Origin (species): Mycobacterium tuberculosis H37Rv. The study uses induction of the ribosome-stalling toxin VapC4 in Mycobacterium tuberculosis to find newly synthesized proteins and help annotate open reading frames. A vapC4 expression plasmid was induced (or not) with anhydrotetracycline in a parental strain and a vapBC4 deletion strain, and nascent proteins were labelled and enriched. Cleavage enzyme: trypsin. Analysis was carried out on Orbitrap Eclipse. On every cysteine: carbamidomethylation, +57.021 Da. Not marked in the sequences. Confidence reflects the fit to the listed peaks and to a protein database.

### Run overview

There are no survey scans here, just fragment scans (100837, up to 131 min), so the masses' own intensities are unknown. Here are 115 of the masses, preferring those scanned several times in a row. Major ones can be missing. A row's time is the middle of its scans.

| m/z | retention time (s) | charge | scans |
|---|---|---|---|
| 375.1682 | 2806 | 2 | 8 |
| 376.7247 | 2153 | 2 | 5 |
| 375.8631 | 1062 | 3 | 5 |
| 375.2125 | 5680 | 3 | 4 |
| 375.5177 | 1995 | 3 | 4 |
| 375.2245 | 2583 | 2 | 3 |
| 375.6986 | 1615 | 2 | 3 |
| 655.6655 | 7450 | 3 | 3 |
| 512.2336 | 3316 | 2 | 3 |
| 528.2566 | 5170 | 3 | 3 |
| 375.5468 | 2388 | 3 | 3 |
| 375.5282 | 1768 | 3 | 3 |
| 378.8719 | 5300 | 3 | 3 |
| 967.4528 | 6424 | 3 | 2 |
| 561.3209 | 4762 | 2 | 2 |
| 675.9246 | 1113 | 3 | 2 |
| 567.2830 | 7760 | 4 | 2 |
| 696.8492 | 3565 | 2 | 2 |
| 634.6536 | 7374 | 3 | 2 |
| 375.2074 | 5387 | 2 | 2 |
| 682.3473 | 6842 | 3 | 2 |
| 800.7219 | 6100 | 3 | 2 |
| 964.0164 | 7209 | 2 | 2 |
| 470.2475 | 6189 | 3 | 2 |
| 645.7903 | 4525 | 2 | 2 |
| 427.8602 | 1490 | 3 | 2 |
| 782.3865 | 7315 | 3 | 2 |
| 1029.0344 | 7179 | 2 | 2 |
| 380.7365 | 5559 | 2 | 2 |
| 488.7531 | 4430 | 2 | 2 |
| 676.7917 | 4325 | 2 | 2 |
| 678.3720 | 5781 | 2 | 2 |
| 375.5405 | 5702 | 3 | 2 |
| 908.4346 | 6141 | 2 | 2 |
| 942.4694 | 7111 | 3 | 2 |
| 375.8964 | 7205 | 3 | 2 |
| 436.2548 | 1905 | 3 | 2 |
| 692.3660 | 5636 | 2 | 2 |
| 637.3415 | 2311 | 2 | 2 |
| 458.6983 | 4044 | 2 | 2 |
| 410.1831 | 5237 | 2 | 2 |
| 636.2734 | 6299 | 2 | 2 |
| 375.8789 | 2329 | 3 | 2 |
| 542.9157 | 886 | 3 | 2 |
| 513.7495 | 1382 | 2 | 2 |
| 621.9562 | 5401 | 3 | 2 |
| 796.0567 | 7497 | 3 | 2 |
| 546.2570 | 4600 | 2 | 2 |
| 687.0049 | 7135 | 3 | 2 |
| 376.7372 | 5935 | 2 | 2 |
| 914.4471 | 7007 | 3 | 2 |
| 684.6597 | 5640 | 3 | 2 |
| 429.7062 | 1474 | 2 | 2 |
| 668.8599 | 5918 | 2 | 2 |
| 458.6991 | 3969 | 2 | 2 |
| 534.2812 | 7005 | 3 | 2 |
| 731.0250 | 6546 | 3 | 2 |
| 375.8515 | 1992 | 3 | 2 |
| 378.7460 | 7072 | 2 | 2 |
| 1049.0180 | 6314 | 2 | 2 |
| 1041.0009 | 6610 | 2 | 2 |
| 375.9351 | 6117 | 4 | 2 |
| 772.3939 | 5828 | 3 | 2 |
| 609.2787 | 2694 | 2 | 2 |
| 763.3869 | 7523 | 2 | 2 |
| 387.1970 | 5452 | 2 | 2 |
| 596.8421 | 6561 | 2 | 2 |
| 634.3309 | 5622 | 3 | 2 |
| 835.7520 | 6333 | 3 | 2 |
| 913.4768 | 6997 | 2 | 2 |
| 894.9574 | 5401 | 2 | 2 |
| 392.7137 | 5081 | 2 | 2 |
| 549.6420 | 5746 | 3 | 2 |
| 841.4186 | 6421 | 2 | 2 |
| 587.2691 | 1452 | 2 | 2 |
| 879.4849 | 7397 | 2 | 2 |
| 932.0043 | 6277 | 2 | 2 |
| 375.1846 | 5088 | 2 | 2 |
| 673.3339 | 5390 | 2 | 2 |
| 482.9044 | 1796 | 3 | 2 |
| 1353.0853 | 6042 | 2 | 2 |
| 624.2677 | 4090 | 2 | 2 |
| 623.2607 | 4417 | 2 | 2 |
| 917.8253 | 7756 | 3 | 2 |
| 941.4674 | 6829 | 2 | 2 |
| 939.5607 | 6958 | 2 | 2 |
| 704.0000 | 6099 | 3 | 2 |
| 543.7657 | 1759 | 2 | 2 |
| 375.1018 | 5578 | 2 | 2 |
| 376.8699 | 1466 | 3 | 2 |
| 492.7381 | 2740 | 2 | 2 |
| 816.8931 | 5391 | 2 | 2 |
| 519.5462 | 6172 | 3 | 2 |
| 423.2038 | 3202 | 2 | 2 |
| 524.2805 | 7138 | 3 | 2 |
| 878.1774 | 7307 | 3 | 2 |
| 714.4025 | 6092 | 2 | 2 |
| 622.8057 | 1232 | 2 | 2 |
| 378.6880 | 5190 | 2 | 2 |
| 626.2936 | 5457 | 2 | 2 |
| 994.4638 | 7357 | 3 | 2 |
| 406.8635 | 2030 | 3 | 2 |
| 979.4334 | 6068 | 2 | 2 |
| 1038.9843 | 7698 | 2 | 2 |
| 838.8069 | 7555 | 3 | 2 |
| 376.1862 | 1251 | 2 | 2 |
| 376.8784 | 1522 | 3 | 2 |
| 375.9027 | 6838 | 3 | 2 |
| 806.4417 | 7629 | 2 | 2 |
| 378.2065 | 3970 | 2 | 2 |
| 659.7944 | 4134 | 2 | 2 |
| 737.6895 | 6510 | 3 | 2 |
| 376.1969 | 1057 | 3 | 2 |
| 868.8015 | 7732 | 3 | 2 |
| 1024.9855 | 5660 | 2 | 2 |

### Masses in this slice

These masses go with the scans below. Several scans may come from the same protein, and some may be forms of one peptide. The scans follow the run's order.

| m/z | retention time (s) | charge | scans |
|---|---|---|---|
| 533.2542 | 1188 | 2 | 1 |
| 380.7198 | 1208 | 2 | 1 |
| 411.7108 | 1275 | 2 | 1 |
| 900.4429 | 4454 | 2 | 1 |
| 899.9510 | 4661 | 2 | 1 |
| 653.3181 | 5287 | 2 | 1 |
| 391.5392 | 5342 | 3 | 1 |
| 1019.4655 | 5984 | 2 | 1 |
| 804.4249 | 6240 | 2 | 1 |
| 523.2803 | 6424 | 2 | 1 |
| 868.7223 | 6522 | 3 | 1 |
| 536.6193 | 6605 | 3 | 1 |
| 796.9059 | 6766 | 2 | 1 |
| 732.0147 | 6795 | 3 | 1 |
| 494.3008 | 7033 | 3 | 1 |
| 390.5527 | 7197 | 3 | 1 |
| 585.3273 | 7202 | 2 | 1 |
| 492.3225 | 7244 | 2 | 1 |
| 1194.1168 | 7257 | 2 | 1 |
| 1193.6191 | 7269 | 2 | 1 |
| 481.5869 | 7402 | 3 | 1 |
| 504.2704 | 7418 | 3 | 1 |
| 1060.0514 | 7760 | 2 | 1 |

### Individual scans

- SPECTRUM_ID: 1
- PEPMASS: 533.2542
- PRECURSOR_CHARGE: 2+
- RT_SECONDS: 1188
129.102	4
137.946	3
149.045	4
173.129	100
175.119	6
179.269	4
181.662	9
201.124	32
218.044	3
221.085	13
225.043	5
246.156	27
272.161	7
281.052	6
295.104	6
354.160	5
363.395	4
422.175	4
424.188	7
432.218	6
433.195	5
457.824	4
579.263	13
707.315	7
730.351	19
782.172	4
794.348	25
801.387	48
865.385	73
Call: TVASQM(+15.99)ADAR [confident]
From: DNA topoisomerase 1 (topA, P9WG49)
Ions assigned: a2 = 173.13; y1 = 175.12; b2 = 201.12; y2 = 246.16; b3 = 272.16; y6++ = 354.16; y8-H2O++ = 424.19; y4 = 432.22; y8++ = 433.20; y6 = 707.32; y7-CH4SO = 730.35; y7 = 794.35; y8-CH4SO = 801.39; y8 = 865.39

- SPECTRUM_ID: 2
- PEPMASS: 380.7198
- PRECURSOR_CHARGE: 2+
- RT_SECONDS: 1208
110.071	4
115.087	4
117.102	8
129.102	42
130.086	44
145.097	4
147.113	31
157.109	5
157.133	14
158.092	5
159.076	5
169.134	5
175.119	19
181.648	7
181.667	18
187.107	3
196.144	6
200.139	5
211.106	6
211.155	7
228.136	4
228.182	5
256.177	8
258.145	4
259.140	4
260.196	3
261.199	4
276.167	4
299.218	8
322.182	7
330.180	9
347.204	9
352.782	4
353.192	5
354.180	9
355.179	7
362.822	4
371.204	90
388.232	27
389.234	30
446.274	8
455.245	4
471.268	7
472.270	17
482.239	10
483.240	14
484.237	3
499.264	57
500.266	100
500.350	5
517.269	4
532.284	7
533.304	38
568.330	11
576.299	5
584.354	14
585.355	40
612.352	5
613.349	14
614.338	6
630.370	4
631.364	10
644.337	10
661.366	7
Call: VQSVATR [confident]
From: DNA topoisomerase 1 (topA, P9WG49)
Ions assigned: y1-H2O = 157.11; y1-NH3 = 158.09; y1 = 175.12; a2 = 200.14; b2-NH3 = 211.11; b2 = 228.14; y2-NH3 = 259.14; y2 = 276.17; y6-H2O++ = 322.18; y3-NH3 = 330.18; y3 = 347.20; y4 = 446.27; y5 = 533.30; y6-NH3 = 644.34; y6 = 661.37

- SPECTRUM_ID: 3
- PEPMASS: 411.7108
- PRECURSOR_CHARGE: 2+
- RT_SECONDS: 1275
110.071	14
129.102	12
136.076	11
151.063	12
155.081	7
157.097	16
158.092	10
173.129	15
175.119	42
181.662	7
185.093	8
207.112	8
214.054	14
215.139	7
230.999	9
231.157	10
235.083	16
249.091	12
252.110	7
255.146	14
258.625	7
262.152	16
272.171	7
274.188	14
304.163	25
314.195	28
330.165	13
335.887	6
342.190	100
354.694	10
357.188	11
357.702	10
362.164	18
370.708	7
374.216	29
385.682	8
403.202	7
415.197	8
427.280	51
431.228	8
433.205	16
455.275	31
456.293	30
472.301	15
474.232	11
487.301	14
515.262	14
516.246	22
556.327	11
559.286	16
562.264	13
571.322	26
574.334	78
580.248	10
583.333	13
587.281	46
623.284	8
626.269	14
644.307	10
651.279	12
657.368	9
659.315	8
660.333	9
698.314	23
Call: TM(+15.99)SIAQR [confident]
From: DNA topoisomerase 1 (topA, P9WG49)
Ions assigned: y1-NH3 = 158.09; y1 = 175.12; b2-CH4SO = 185.09; b2 = 249.09; y3-NH3 = 357.19; y3 = 374.22; precursor-NH3++ = 403.20; y4 = 487.30; y5-H2O = 556.33; y5 = 574.33; y6-CH4SO = 657.37
Further peaks fit a co-eluting peptide: RGQIQAM(+15.99)EER, 3+, precursor 411.87. Ions: y2 = 304.16; b3 = 342.19; y3 = 433.21; b4 = 455.28; b5 = 583.33; y5 = 651.28

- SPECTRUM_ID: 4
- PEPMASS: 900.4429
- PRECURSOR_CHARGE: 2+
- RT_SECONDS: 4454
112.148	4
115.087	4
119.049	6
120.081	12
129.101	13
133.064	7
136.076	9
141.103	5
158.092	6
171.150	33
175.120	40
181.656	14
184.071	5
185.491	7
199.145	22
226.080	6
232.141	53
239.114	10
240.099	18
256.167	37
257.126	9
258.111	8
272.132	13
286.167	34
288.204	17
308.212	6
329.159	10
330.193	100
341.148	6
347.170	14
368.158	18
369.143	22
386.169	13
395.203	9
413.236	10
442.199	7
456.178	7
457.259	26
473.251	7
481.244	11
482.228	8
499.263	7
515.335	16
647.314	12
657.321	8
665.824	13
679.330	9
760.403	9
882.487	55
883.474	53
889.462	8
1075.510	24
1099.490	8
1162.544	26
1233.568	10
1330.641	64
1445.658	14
Call: VVGVDPASGEEITAQN(+0.98)GR [confident]
From: DNA topoisomerase 1 (topA, P9WG49)
Ions assigned: y1-NH3 = 158.09; a2 = 171.15; y1 = 175.12; b2 = 199.15; y2 = 232.14; b3 = 256.17; y3-H2O = 329.16; y3 = 347.17; int PASGE = 442.20; y6 = 647.31; y13++ = 665.82; y7 = 760.40; y10 = 1075.51; y11 = 1162.54; y12 = 1233.57; y13 = 1330.64; y14 = 1445.66

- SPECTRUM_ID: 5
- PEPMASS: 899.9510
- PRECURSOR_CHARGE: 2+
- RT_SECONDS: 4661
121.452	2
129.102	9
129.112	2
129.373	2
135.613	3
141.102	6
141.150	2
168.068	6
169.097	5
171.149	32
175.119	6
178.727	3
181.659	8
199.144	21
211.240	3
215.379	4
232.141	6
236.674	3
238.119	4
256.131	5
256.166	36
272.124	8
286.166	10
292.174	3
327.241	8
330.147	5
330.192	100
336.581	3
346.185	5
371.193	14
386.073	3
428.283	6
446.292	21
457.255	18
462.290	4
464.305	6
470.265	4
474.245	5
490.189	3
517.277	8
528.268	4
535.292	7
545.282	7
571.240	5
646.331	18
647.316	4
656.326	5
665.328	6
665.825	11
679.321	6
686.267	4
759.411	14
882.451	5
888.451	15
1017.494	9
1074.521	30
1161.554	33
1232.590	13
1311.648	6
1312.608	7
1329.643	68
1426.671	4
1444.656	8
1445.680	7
Against scan 4, this peptide measures about 0.98 Da lighter. Recurring here: that scan's b2, b3, y1 and y2. Moved by the same mass: that scan's y3 to 346.19, y6 to 646.33, y7 to 759.41, y10 to 1074.52, y11 to 1161.55.
Call: VVGVDPASGEEITAQNGR [confident]
From: DNA topoisomerase 1 (topA, P9WG49)
Ions assigned: immonium R = 129.11; int PA-CO = 141.10; int PA = 169.10; a2 = 171.15; y1 = 175.12; b2 = 199.14; y2 = 232.14; int PAS-H2O = 238.12; int PAS = 256.13; b3 = 256.17; int GVD = 272.12; y3 = 346.19; int VGVD = 371.19; b5 = 470.27; y4 = 474.25; y5 = 545.28; int PASGEE = 571.24; y6 = 646.33; y13-H2O++ = 656.33; y13++ = 665.33; y7 = 759.41; y8 = 888.45; y9 = 1017.49; y10 = 1074.52; y11 = 1161.55; y12 = 1232.59; y13-H2O = 1311.65; y13-NH3 = 1312.61; y13 = 1329.64; y14-H2O = 1426.67; y14 = 1444.66

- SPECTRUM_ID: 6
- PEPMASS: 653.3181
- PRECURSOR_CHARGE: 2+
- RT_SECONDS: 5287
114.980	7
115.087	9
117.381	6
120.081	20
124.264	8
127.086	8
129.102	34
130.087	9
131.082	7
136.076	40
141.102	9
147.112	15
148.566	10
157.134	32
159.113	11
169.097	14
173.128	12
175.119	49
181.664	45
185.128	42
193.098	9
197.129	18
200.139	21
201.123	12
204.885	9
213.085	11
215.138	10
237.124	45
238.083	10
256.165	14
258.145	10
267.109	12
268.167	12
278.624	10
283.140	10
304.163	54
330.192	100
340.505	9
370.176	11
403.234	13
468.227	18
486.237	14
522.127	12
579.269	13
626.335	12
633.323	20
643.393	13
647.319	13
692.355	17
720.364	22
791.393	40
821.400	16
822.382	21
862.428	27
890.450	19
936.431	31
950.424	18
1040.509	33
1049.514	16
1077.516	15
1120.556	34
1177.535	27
Call: KGDDVASITDER [confident]
From: DNA topoisomerase 1 (topA, P9WG49)
Ions assigned: b2-NH3 = 169.10; y1 = 175.12; int VAS = 258.15; b3-H2O = 283.14; y2 = 304.16; y5 = 633.32; y6 = 720.36; y7 = 791.39; y8 = 890.45; y11 = 1177.54
Further peaks fit a co-eluting peptide: LAALDSTDTLER, 2+, precursor 652.84. Ions: b2 = 185.13; b3 = 256.17; y7 = 821.40; y8 = 936.43; y9 = 1049.51; y10 = 1120.56

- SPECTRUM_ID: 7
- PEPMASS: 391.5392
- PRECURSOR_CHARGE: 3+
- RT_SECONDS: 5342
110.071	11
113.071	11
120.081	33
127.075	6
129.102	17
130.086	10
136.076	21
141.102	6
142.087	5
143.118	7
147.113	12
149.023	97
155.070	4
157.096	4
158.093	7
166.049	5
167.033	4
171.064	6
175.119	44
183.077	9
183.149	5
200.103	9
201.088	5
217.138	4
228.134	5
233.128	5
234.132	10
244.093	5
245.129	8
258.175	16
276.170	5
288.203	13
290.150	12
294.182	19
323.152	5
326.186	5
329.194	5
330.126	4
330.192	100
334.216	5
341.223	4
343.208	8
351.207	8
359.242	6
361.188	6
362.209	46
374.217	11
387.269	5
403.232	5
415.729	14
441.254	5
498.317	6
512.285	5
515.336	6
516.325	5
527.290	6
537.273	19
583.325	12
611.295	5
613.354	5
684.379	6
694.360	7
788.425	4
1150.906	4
Call: VGADEADALRR [confident]
From: Transcriptional regulator BlaI (blaI, P9WMJ5)
Ions assigned: a2 = 129.10; b2 = 157.10; y1-NH3 = 158.09; y1 = 175.12; b3 = 228.13; int GAD = 244.09; y4++ = 258.18; y6++ = 351.21; y7++ = 415.73; y4-NH3 = 498.32; y4 = 515.34; y10++ = 537.27; y6-NH3 = 684.38

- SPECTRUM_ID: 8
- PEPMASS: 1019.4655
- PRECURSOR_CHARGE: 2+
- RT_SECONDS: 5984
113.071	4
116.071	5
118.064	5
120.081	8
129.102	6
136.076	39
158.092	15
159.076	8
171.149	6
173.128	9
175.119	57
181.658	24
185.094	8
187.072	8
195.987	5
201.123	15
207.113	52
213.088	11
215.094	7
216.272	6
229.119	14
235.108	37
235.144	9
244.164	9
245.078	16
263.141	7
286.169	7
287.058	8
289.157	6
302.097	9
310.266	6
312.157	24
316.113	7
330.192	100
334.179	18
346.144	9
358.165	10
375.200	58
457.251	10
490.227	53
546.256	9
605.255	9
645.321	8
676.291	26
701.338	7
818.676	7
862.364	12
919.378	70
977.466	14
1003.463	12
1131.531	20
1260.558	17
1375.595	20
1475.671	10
Call: AYVETVDELVGGEADDAER [confident]
From: DNA topoisomerase 1 (topA, P9WG49)
Ions assigned: immonium Y = 136.08; y1-NH3 = 158.09; int GE-CO = 159.08; int TV-CO = 173.13; y1 = 175.12; int GE = 187.07; int TV = 201.12; a2 = 207.11; int VE = 229.12; b2 = 235.11; int YV-CO = 235.14; int DE = 245.08; int YV = 263.14; int ADD = 302.10; int EAD = 316.11; b3 = 334.18; int DEL = 358.17; y3 = 375.20; y4 = 490.23; b5-H2O = 546.26; y5 = 605.26; b6-H2O = 645.32; y6 = 676.29; y8 = 862.36; y9 = 919.38; y11 = 1131.53; y13 = 1375.60

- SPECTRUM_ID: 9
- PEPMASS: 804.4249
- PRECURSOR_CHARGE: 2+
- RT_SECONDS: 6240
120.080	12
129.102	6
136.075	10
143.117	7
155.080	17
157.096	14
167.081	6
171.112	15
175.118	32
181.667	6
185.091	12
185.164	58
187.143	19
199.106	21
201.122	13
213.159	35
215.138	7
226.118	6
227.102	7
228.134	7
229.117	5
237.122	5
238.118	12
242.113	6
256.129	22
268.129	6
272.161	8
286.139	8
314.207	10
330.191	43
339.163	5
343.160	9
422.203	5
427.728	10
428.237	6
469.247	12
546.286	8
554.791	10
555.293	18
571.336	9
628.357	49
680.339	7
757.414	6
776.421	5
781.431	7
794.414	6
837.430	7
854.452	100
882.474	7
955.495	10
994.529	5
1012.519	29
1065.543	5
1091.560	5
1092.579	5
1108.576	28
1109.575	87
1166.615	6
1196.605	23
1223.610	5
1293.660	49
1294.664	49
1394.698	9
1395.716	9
Call: TLGLDPETGHEIVAR [fairly confident]
From: DNA topoisomerase 1 (topA, P9WG49)
Ions assigned: y1 = 175.12; a2 = 187.14; b2 = 215.14; b3 = 272.16; y10-NH3++ = 546.29; y10++ = 554.79; y7 = 781.43; y8 = 882.47; y10-NH3 = 1091.56; y10 = 1108.58; y11 = 1223.61

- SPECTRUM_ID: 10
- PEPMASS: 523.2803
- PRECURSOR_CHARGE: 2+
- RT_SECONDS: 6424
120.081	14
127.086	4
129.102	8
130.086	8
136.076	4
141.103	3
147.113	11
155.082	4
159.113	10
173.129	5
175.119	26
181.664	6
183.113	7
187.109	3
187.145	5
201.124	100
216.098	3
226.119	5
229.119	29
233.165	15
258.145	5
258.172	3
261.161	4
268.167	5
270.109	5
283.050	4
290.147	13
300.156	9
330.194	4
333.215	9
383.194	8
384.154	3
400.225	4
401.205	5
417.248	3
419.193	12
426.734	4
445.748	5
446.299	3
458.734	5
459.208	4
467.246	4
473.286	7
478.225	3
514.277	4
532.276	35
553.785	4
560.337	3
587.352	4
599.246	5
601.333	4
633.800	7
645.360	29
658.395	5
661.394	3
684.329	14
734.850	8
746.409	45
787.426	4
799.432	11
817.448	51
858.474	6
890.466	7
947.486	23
Call: DLATLLEDR [confident]
From: NAD(P) transhydrogenase subunit beta (pntB, P96834)
Ions assigned: y1 = 175.12; a2 = 201.12; b2 = 229.12; y2 = 290.15; b3 = 300.16; b4-H2O = 383.19; y7-H2O++ = 400.23; b4 = 401.21; y3 = 419.19; precursor-H2O++ = 514.28; y4 = 532.28; y5 = 645.36; y6 = 746.41; y7-H2O = 799.43; y7 = 817.45
Further peaks fit a co-eluting peptide: SVALIPQAEAAVIER, 3+, precursor 522.97. Ions: b2 = 187.11; b3 = 258.15; y3 = 417.25; y5 = 587.35; y6 = 658.40; y8 = 858.47

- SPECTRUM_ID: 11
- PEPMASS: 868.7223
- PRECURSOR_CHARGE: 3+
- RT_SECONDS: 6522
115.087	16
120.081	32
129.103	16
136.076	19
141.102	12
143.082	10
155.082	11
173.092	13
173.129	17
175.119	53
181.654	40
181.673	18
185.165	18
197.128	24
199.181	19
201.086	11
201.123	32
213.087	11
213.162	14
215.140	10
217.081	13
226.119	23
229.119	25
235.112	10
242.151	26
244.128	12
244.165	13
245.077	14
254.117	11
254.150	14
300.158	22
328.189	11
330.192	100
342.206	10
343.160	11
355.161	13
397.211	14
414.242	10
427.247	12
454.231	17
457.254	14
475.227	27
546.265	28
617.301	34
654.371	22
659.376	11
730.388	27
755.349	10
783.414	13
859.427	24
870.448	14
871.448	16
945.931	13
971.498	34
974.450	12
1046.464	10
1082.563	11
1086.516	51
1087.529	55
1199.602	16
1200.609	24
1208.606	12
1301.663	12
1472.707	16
Call: LVDYDFTAAM(+15.99)EDELDEIAAGNER at M+1 [fairly confident]
From: DNA topoisomerase 1 (topA, P9WG49)
Ions assigned: immonium F = 120.08; immonium Y = 136.08; y1 = 175.12; a2 = 185.17; b2 = 213.16; int TAA-H2O = 226.12; int TAA = 244.13; b3 = 328.19; y4 = 475.23; y5 = 546.27; y6 = 617.30; y7 = 730.39; y8 = 859.43; y9 = 974.45; y10 = 1087.53

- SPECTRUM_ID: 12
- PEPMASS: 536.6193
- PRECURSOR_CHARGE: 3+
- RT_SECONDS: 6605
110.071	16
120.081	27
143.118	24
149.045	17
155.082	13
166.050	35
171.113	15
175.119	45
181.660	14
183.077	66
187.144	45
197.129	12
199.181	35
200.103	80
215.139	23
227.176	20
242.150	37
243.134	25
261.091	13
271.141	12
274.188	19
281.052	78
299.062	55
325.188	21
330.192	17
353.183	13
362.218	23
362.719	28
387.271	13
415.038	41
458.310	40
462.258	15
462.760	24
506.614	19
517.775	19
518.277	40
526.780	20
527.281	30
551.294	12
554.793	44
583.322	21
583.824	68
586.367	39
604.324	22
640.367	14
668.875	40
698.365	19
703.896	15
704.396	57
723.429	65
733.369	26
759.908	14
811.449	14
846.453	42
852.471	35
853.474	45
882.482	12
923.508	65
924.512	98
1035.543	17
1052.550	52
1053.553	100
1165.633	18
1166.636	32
The same neutral mass as scan 9, in a different charge state, but 6 min later. Recurring here: that scan's b2, y1, y8 and y10++.
Call: TLGLDPETGHEIVAR [fairly confident]
From: DNA topoisomerase 1 (topA, P9WG49)
Ions assigned: immonium H = 110.07; y1 = 175.12; a2 = 187.14; b2-H2O = 197.13; b2 = 215.14; y4 = 458.31; y10++ = 554.79; y8 = 882.48
Further peaks fit a co-eluting peptide: AQAGLLEAEHQAIVR, 3+, precursor 535.96. Ions: b2 = 200.10; b3 = 271.14; y2 = 274.19; y3 = 387.27; y5 = 586.37; y6 = 723.43; y7 = 852.47; y8 = 923.51; y9 = 1052.55; y10 = 1165.63

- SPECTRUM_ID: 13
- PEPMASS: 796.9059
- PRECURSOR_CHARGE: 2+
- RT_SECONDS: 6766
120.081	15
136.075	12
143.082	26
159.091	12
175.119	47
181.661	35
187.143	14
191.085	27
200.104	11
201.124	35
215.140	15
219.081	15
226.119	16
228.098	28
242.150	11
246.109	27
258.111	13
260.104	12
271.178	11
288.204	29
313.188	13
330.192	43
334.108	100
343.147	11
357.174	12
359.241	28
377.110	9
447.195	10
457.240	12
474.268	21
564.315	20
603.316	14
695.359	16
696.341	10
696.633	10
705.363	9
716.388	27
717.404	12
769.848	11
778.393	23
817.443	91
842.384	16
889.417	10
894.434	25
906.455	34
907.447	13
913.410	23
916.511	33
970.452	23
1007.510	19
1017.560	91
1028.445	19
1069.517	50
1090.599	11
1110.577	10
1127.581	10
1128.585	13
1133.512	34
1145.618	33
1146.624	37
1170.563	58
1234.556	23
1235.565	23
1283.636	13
Call: SMDLQTVTLEDALR at M+1 [confident]
From: DNA topoisomerase 1 (topA, P9WG49)
Ions assigned: y1 = 175.12; int TL-CO = 187.14; a2 = 191.09; int TV = 201.12; int TL = 215.14; b2 = 219.08; int LQ = 242.15; y2-NH3 = 271.18; y2 = 288.20; b3 = 334.11; y3 = 359.24; b4 = 447.20; y4-NH3 = 457.24; y4 = 474.27; y10-H2O++ = 564.32; y5 = 603.32; y7 = 817.44; y8 = 916.51; y9 = 1017.56; y10-NH3 = 1128.59; y10 = 1145.62; y10 isotope = 1146.62

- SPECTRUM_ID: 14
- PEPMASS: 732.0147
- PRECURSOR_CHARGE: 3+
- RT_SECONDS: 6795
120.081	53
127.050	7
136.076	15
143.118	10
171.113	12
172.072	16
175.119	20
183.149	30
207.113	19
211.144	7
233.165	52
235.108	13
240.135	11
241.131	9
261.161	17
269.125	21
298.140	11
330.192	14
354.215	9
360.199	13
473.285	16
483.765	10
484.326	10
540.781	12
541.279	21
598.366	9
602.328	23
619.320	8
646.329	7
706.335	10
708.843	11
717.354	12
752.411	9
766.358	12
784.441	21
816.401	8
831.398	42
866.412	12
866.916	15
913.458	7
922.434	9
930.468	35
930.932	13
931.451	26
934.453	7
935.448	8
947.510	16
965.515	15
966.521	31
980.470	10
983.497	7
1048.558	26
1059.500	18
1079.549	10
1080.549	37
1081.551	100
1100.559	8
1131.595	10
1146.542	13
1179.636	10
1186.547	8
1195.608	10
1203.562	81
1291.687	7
Against scan 8, the neutral mass is about 156.11 Da heavier. Shared peaks include scan 8's b2 and y1. Shifted by that mass: scan 8's y4 to 646.33 (y5 here).
Call: AYVETVDELVGGEADDAERR [fairly confident]
From: DNA topoisomerase 1 (topA, P9WG49)
Ions assigned: immonium Y = 136.08; y1 = 175.12; a2 = 207.11; b2 = 235.11; y5 = 646.33; y13++ = 708.84; y14++ = 766.36; y16++ = 866.41; y16++ isotope = 866.92; y17++ = 930.93; y18++ = 980.47
Further peaks fit a co-eluting peptide: AVVM(+15.99)TYWNPVLR, 2+, precursor 732.89. Ions: b2 = 171.11; y4 = 484.33; y5 = 598.37; y7 = 947.51; y8 = 1048.56

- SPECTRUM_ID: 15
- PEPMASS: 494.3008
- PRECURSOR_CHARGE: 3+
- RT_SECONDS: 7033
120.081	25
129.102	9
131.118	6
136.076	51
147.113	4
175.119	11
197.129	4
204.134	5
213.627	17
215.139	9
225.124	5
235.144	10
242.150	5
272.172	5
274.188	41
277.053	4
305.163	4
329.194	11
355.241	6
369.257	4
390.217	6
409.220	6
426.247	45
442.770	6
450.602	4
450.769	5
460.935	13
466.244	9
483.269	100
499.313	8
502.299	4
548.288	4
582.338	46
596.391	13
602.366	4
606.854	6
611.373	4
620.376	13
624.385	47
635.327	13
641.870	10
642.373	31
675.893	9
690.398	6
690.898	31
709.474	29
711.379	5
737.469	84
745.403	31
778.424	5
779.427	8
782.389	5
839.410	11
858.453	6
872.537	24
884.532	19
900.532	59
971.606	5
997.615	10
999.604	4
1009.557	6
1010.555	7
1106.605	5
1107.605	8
Call: LQEIISGRPIGLGK [fairly confident]
From: NAD(P) transhydrogenase subunit beta (pntB, P96834)
Ions assigned: y1-H2O = 129.10; y1 = 147.11; y2 = 204.13; b2-NH3 = 225.12; b2 = 242.15; y9++ = 442.77; y10++ = 499.31; y12-H2O++ = 611.37; y12++ = 620.38; y13-NH3++ = 675.89; y9 = 884.53; y10 = 997.62
Further peaks fit a co-eluting peptide: LVRPSAIYVGPGPR, 3+, precursor 494.62. Ions: y1 = 175.12; y2 = 272.17; y3 = 329.19; y4 = 426.25; y5 = 483.27; y6 = 582.34; b6 = 624.39; b7 = 737.47; y7 = 745.40; b8 = 900.53; b9 = 999.60

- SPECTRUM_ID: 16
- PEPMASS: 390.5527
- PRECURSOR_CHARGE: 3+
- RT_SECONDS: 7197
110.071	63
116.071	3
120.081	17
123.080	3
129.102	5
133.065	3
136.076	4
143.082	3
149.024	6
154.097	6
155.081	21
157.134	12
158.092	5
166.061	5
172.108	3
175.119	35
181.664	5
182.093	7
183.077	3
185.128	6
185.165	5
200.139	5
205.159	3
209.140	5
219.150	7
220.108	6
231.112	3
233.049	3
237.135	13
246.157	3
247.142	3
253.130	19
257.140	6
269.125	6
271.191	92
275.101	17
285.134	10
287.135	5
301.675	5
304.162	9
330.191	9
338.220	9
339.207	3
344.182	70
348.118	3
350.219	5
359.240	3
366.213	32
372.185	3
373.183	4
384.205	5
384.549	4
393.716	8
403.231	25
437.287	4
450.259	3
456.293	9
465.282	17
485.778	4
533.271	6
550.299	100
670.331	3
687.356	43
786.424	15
Call: QAALVHFVER [confident]
From: Transcriptional regulator BlaI (blaI, P9WMJ5)
Ions assigned: immonium H = 110.07; immonium F = 120.08; int AA = 143.08; int AL-CO = 157.13; y1-NH3 = 158.09; a2 = 172.11; y1 = 175.12; b2-H2O = 182.09; b2-NH3 = 183.08; int AL = 185.13; int VH-CO = 209.14; int FV-CO = 219.15; int VH = 237.14; int FV = 247.14; b3-H2O = 253.13; int HF-CO = 257.14; int HF = 285.13; y2-NH3 = 287.14; b6-H2O++ = 301.68; y2 = 304.16; y5++ = 344.18; int LVH = 350.22; b4-H2O = 366.21; int VHF = 384.21; precursor-H2O+++ = 384.55; y6++ = 393.72; y3 = 403.23; y7++ = 450.26; b5-H2O = 465.28; y8++ = 485.78; y4-NH3 = 533.27; y4 = 550.30; y5-NH3 = 670.33; y5 = 687.36; y6 = 786.42

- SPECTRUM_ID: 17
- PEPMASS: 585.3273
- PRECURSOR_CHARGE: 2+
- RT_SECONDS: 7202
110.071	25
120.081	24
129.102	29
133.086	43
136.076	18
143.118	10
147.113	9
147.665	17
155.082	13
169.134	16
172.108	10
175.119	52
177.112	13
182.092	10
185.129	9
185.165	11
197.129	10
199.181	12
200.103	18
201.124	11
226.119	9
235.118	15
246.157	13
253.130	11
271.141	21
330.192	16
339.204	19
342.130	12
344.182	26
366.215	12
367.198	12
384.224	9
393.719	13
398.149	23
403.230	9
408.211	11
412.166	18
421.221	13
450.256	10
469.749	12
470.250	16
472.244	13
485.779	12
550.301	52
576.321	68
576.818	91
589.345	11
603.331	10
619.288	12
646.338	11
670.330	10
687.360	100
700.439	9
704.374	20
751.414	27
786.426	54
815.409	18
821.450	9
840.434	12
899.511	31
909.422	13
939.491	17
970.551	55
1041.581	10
Same neutral mass as scan 16, at another charge and at about the same time. The peaks in common include scan 16's y3, y4, y5, y5++, y6, y6++, y7++ and y8++.
Call: QAALVHFVER [confident]
From: Transcriptional regulator BlaI (blaI, P9WMJ5)
Ions assigned: immonium H = 110.07; immonium F = 120.08; a2 = 172.11; y1 = 175.12; b2-H2O = 182.09; int AL = 185.13; b2 = 200.10; b3-H2O = 253.13; b3 = 271.14; y5++ = 344.18; b4-H2O = 366.22; b4-NH3 = 367.20; b4 = 384.22; y6++ = 393.72; y3 = 403.23; y7++ = 450.26; y8++ = 485.78; y4 = 550.30; precursor-H2O++ = 576.32; precursor-NH3++ = 576.82; b6-NH3 = 603.33; y5-NH3 = 670.33; y5 = 687.36; y6 = 786.43; y7 = 899.51; y8 = 970.55; y9 = 1041.58

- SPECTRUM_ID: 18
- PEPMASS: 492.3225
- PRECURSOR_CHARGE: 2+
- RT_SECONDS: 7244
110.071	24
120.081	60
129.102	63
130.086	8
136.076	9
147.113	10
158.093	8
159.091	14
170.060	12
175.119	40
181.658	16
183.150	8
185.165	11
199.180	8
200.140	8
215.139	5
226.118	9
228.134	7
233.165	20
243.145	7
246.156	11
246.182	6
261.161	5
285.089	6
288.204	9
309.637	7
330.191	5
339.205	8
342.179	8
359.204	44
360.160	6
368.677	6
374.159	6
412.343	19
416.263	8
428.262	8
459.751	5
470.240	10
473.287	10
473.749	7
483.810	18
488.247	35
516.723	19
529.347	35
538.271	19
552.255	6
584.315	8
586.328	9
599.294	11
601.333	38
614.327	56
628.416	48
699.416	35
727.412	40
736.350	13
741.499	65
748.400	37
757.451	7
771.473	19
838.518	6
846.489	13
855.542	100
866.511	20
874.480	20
Call: KNLVLQIR [confident]
From: Transcriptional regulator BlaI (blaI, P9WMJ5)
Ions assigned: y1-NH3 = 158.09; y1 = 175.12; b2-NH3 = 226.12; b2 = 243.15; y2 = 288.20; b3-NH3 = 339.21; y3 = 416.26; precursor-NH3++ = 483.81; y4 = 529.35; y5 = 628.42; y6 = 741.50; y7-NH3 = 838.52; y7 = 855.54

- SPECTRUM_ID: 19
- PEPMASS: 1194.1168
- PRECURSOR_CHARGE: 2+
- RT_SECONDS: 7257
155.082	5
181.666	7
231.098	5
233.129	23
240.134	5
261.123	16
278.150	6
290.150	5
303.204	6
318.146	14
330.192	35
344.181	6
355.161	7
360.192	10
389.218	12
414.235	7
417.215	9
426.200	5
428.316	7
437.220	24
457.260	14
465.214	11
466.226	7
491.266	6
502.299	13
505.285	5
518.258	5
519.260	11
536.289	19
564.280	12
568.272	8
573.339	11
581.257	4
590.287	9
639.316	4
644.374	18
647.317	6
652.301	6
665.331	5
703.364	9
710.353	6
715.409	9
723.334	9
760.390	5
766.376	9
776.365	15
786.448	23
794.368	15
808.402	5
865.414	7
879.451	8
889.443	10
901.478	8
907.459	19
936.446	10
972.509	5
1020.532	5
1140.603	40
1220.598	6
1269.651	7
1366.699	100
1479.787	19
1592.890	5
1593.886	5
Call: FGPYVTEILPEPAADAAAAAQGVK at M+1 [confident]
From: DNA topoisomerase 1 (topA, P9WG49)
Ions assigned: int GP = 155.08; int TE = 231.10; int PY-CO = 233.13; int PAA = 240.13; int PY = 261.12; y3 = 303.20; int GPY = 318.15; int TEI = 344.18; int PAAD = 355.16; int PYV = 360.19; y4-NH3 = 414.24; int GPYV = 417.22; int PAADA = 426.20; a4 = 437.22; b4 = 465.21; y5 = 502.30; a5 = 536.29; b5 = 564.28; y6 = 573.34; int PEPAAD = 581.26; int PYVTE = 590.29; y7 = 644.37; b6-H2O = 647.32; b6 = 665.33; int PYVTEI = 703.36; y8 = 715.41; a7 = 766.38; b7-H2O = 776.37; y9 = 786.45; b7 = 794.37; b8-H2O = 889.44; y10 = 901.48; b8 = 907.46; y11 = 972.51; b9 = 1020.53; y13 = 1140.60; y14 = 1269.65; y15 = 1366.70; y16 = 1479.79; y17 = 1592.89; y17 isotope = 1593.89

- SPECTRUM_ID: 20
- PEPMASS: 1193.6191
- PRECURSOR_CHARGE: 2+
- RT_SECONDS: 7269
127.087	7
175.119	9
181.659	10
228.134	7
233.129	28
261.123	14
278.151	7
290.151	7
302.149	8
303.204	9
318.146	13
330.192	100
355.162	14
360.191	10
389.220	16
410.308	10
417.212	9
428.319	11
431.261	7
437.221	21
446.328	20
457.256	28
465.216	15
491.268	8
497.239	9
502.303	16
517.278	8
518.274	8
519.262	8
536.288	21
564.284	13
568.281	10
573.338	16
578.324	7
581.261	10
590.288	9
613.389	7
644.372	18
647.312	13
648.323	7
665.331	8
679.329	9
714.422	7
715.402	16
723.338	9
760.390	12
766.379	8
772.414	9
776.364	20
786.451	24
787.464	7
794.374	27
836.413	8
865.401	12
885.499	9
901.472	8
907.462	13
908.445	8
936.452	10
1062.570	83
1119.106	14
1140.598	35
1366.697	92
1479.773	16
Call: FGPYVTEILPEPAADAAAAAQGVK [confident]
From: DNA topoisomerase 1 (topA, P9WG49)
Ions assigned: b3 = 302.15; y3 = 303.20; int GPY = 318.15; int PAAD = 355.16; int PYV = 360.19; int GPYV = 417.21; y4 = 431.26; a4 = 437.22; b4 = 465.22; int PAADAA = 497.24; y5 = 502.30; a5 = 536.29; b5 = 564.28; y6 = 573.34; int PEPAAD = 581.26; int PYVTE = 590.29; y7 = 644.37; b6-H2O = 647.31; b6 = 665.33; y8 = 715.40; a7 = 766.38; b7-H2O = 776.36; y9 = 786.45; b7 = 794.37; y10 = 901.47; b8 = 907.46; y13 = 1140.60; y15 = 1366.70; y16 = 1479.77

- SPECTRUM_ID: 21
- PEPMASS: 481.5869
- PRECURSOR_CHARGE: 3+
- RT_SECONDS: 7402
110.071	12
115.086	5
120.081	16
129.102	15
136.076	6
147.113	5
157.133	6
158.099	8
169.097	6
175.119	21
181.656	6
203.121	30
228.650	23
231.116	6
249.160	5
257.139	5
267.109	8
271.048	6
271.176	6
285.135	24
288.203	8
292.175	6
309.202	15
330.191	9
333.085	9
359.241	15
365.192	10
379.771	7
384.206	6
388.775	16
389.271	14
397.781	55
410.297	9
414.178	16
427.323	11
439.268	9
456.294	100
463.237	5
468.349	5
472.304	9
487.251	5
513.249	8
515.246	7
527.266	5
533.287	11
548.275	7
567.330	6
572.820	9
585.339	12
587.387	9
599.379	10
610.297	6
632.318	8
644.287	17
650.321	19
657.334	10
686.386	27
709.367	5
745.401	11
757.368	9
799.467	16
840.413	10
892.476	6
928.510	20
Call: MVFHEITEPAIR [confident]
From: DNA topoisomerase 1 (topA, P9WG49)
Ions assigned: immonium H = 110.07; immonium F = 120.08; int PA = 169.10; y1 = 175.12; a2 = 203.12; y4++ = 228.65; b2 = 231.12; int FH-CO = 257.14; int HE = 267.11; y2-NH3 = 271.18; int FH = 285.14; y2 = 288.20; y3 = 359.24; int VFH = 384.21; int FHE = 414.18; y4-NH3 = 439.27; y4 = 456.29; a4 = 487.25; int VFHE = 513.25; b4 = 515.25; y9++ = 533.29; y5-H2O = 567.33; y5 = 585.34; b5 = 644.29; y6 = 686.39; b6 = 757.37; y7 = 799.47; b7-H2O = 840.41; y8 = 928.51

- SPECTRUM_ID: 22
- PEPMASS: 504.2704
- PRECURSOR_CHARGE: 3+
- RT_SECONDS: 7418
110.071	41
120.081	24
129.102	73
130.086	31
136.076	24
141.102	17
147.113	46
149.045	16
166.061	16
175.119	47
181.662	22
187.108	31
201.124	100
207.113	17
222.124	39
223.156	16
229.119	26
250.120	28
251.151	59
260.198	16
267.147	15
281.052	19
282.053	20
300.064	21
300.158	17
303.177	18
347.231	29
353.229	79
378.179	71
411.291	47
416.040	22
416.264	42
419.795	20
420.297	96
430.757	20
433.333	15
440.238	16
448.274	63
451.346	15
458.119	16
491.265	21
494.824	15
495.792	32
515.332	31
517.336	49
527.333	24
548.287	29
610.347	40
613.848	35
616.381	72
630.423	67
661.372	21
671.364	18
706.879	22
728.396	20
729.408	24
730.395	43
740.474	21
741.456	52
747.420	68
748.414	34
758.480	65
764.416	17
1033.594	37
Call: DLAYTTVMTVLQR [confident]
From: Transcriptional regulator BlaI (blaI, P9WMJ5)
Ions assigned: immonium Y = 136.08; y1 = 175.12; a2 = 201.12; b2 = 229.12; b3 = 300.16; y2 = 303.18; y3 = 416.26; y4 = 515.33; y5 = 616.38; y6-H2O = 729.41; y6-NH3 = 730.40; y6 = 747.42
Further peaks fit a co-eluting peptide: LHQLGLSLK, 2+, precursor 504.81. Ions: y1 = 147.11; b2 = 251.15; y2 = 260.20; y3 = 347.23; y5 = 517.34; y6 = 630.42; y7 = 758.48

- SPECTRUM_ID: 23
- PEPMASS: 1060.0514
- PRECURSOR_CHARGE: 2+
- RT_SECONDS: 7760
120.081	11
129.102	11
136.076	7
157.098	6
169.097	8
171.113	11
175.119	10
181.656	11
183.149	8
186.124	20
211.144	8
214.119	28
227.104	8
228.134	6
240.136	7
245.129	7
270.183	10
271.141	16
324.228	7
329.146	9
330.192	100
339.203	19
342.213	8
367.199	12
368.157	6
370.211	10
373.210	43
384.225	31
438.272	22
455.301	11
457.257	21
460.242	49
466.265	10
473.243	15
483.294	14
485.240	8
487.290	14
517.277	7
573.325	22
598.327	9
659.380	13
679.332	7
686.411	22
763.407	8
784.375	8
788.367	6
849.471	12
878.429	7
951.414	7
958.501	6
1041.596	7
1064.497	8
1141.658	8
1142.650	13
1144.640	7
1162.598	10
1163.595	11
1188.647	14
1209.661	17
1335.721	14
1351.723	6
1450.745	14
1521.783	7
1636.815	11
Call: LGVNVDADFEPLYIISPEK [confident]
From: DNA topoisomerase 1 (topA, P9WG49)
Ions assigned: immonium F = 120.08; y1-H2O = 129.10; immonium Y = 136.08; b2 = 171.11; b3 = 270.18; int GVN = 271.14; int NVD = 329.15; b4-NH3 = 367.20; int GVNV = 370.21; y3 = 373.21; b4 = 384.23; a5 = 455.30; y4 = 460.24; b5-NH3 = 466.27; b5 = 483.29; int PLYI = 487.29; y5 = 573.33; b6 = 598.33; y6 = 686.41; b8 = 784.38; y7 = 849.47; y9-H2O = 1041.60; y10 = 1188.65; y11 = 1335.72; y12 = 1450.75; y13 = 1521.78; y14 = 1636.82

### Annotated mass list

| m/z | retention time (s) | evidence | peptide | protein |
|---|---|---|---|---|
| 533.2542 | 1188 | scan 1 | TVASQM(+15.99)ADAR | topA |
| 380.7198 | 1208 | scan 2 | VQSVATR | topA |
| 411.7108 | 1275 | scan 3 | TM(+15.99)SIAQR | topA |
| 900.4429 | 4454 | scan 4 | VVGVDPASGEEITAQN(+0.98)GR | topA |
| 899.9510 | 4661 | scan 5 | VVGVDPASGEEITAQNGR | topA |
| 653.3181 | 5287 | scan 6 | KGDDVASITDER | topA |
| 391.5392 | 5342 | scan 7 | VGADEADALRR | blaI |
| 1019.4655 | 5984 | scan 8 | AYVETVDELVGGEADDAER | topA |
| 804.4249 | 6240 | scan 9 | TLGLDPETGHEIVAR | topA |
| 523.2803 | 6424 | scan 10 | DLATLLEDR | pntB |
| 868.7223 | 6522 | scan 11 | LVDYDFTAAM(+15.99)EDELDEIAAGNER at M+1 | topA |
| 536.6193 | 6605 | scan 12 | TLGLDPETGHEIVAR | topA |
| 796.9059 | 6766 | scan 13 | SMDLQTVTLEDALR at M+1 | topA |
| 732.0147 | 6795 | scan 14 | AYVETVDELVGGEADDAERR | topA |
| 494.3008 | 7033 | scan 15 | LQEIISGRPIGLGK | pntB |
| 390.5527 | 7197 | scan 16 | QAALVHFVER | blaI |
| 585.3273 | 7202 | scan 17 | QAALVHFVER | blaI |
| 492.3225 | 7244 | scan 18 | KNLVLQIR | blaI |
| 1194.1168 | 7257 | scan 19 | FGPYVTEILPEPAADAAAAAQGVK at M+1 | topA |
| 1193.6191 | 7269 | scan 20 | FGPYVTEILPEPAADAAAAAQGVK | topA |
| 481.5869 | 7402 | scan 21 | MVFHEITEPAIR | topA |
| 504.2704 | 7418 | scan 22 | DLAYTTVMTVLQR | blaI |
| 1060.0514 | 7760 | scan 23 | LGVNVDADFEPLYIISPEK | topA |

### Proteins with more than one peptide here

- Scans 1, 2, 3, 4, 5, 6, 8, 9, 11, 12, 13, 14, 19, 20, 21 and 23: 13 peptides of DNA topoisomerase 1 (topA, P9WG49). These scans cover residues 71-89, 136-147, 195-201, 327-333, 427-436, 470-489, 577-599, 710-724, 728-751, 769-782, 789-806 and 889-900 of its 934 residues.
- Scans 7, 16, 17, 18 and 22: 4 peptides of Transcriptional regulator BlaI (blaI, P9WMJ5). These scans cover residues 39-51, 55-62 and 97-117 of its 138 residues.
- Scans 10 and 15: 2 peptides of NAD(P) transhydrogenase subunit beta (pntB, P96834). These scans cover residues 152-165 and 338-346 of its 475 residues.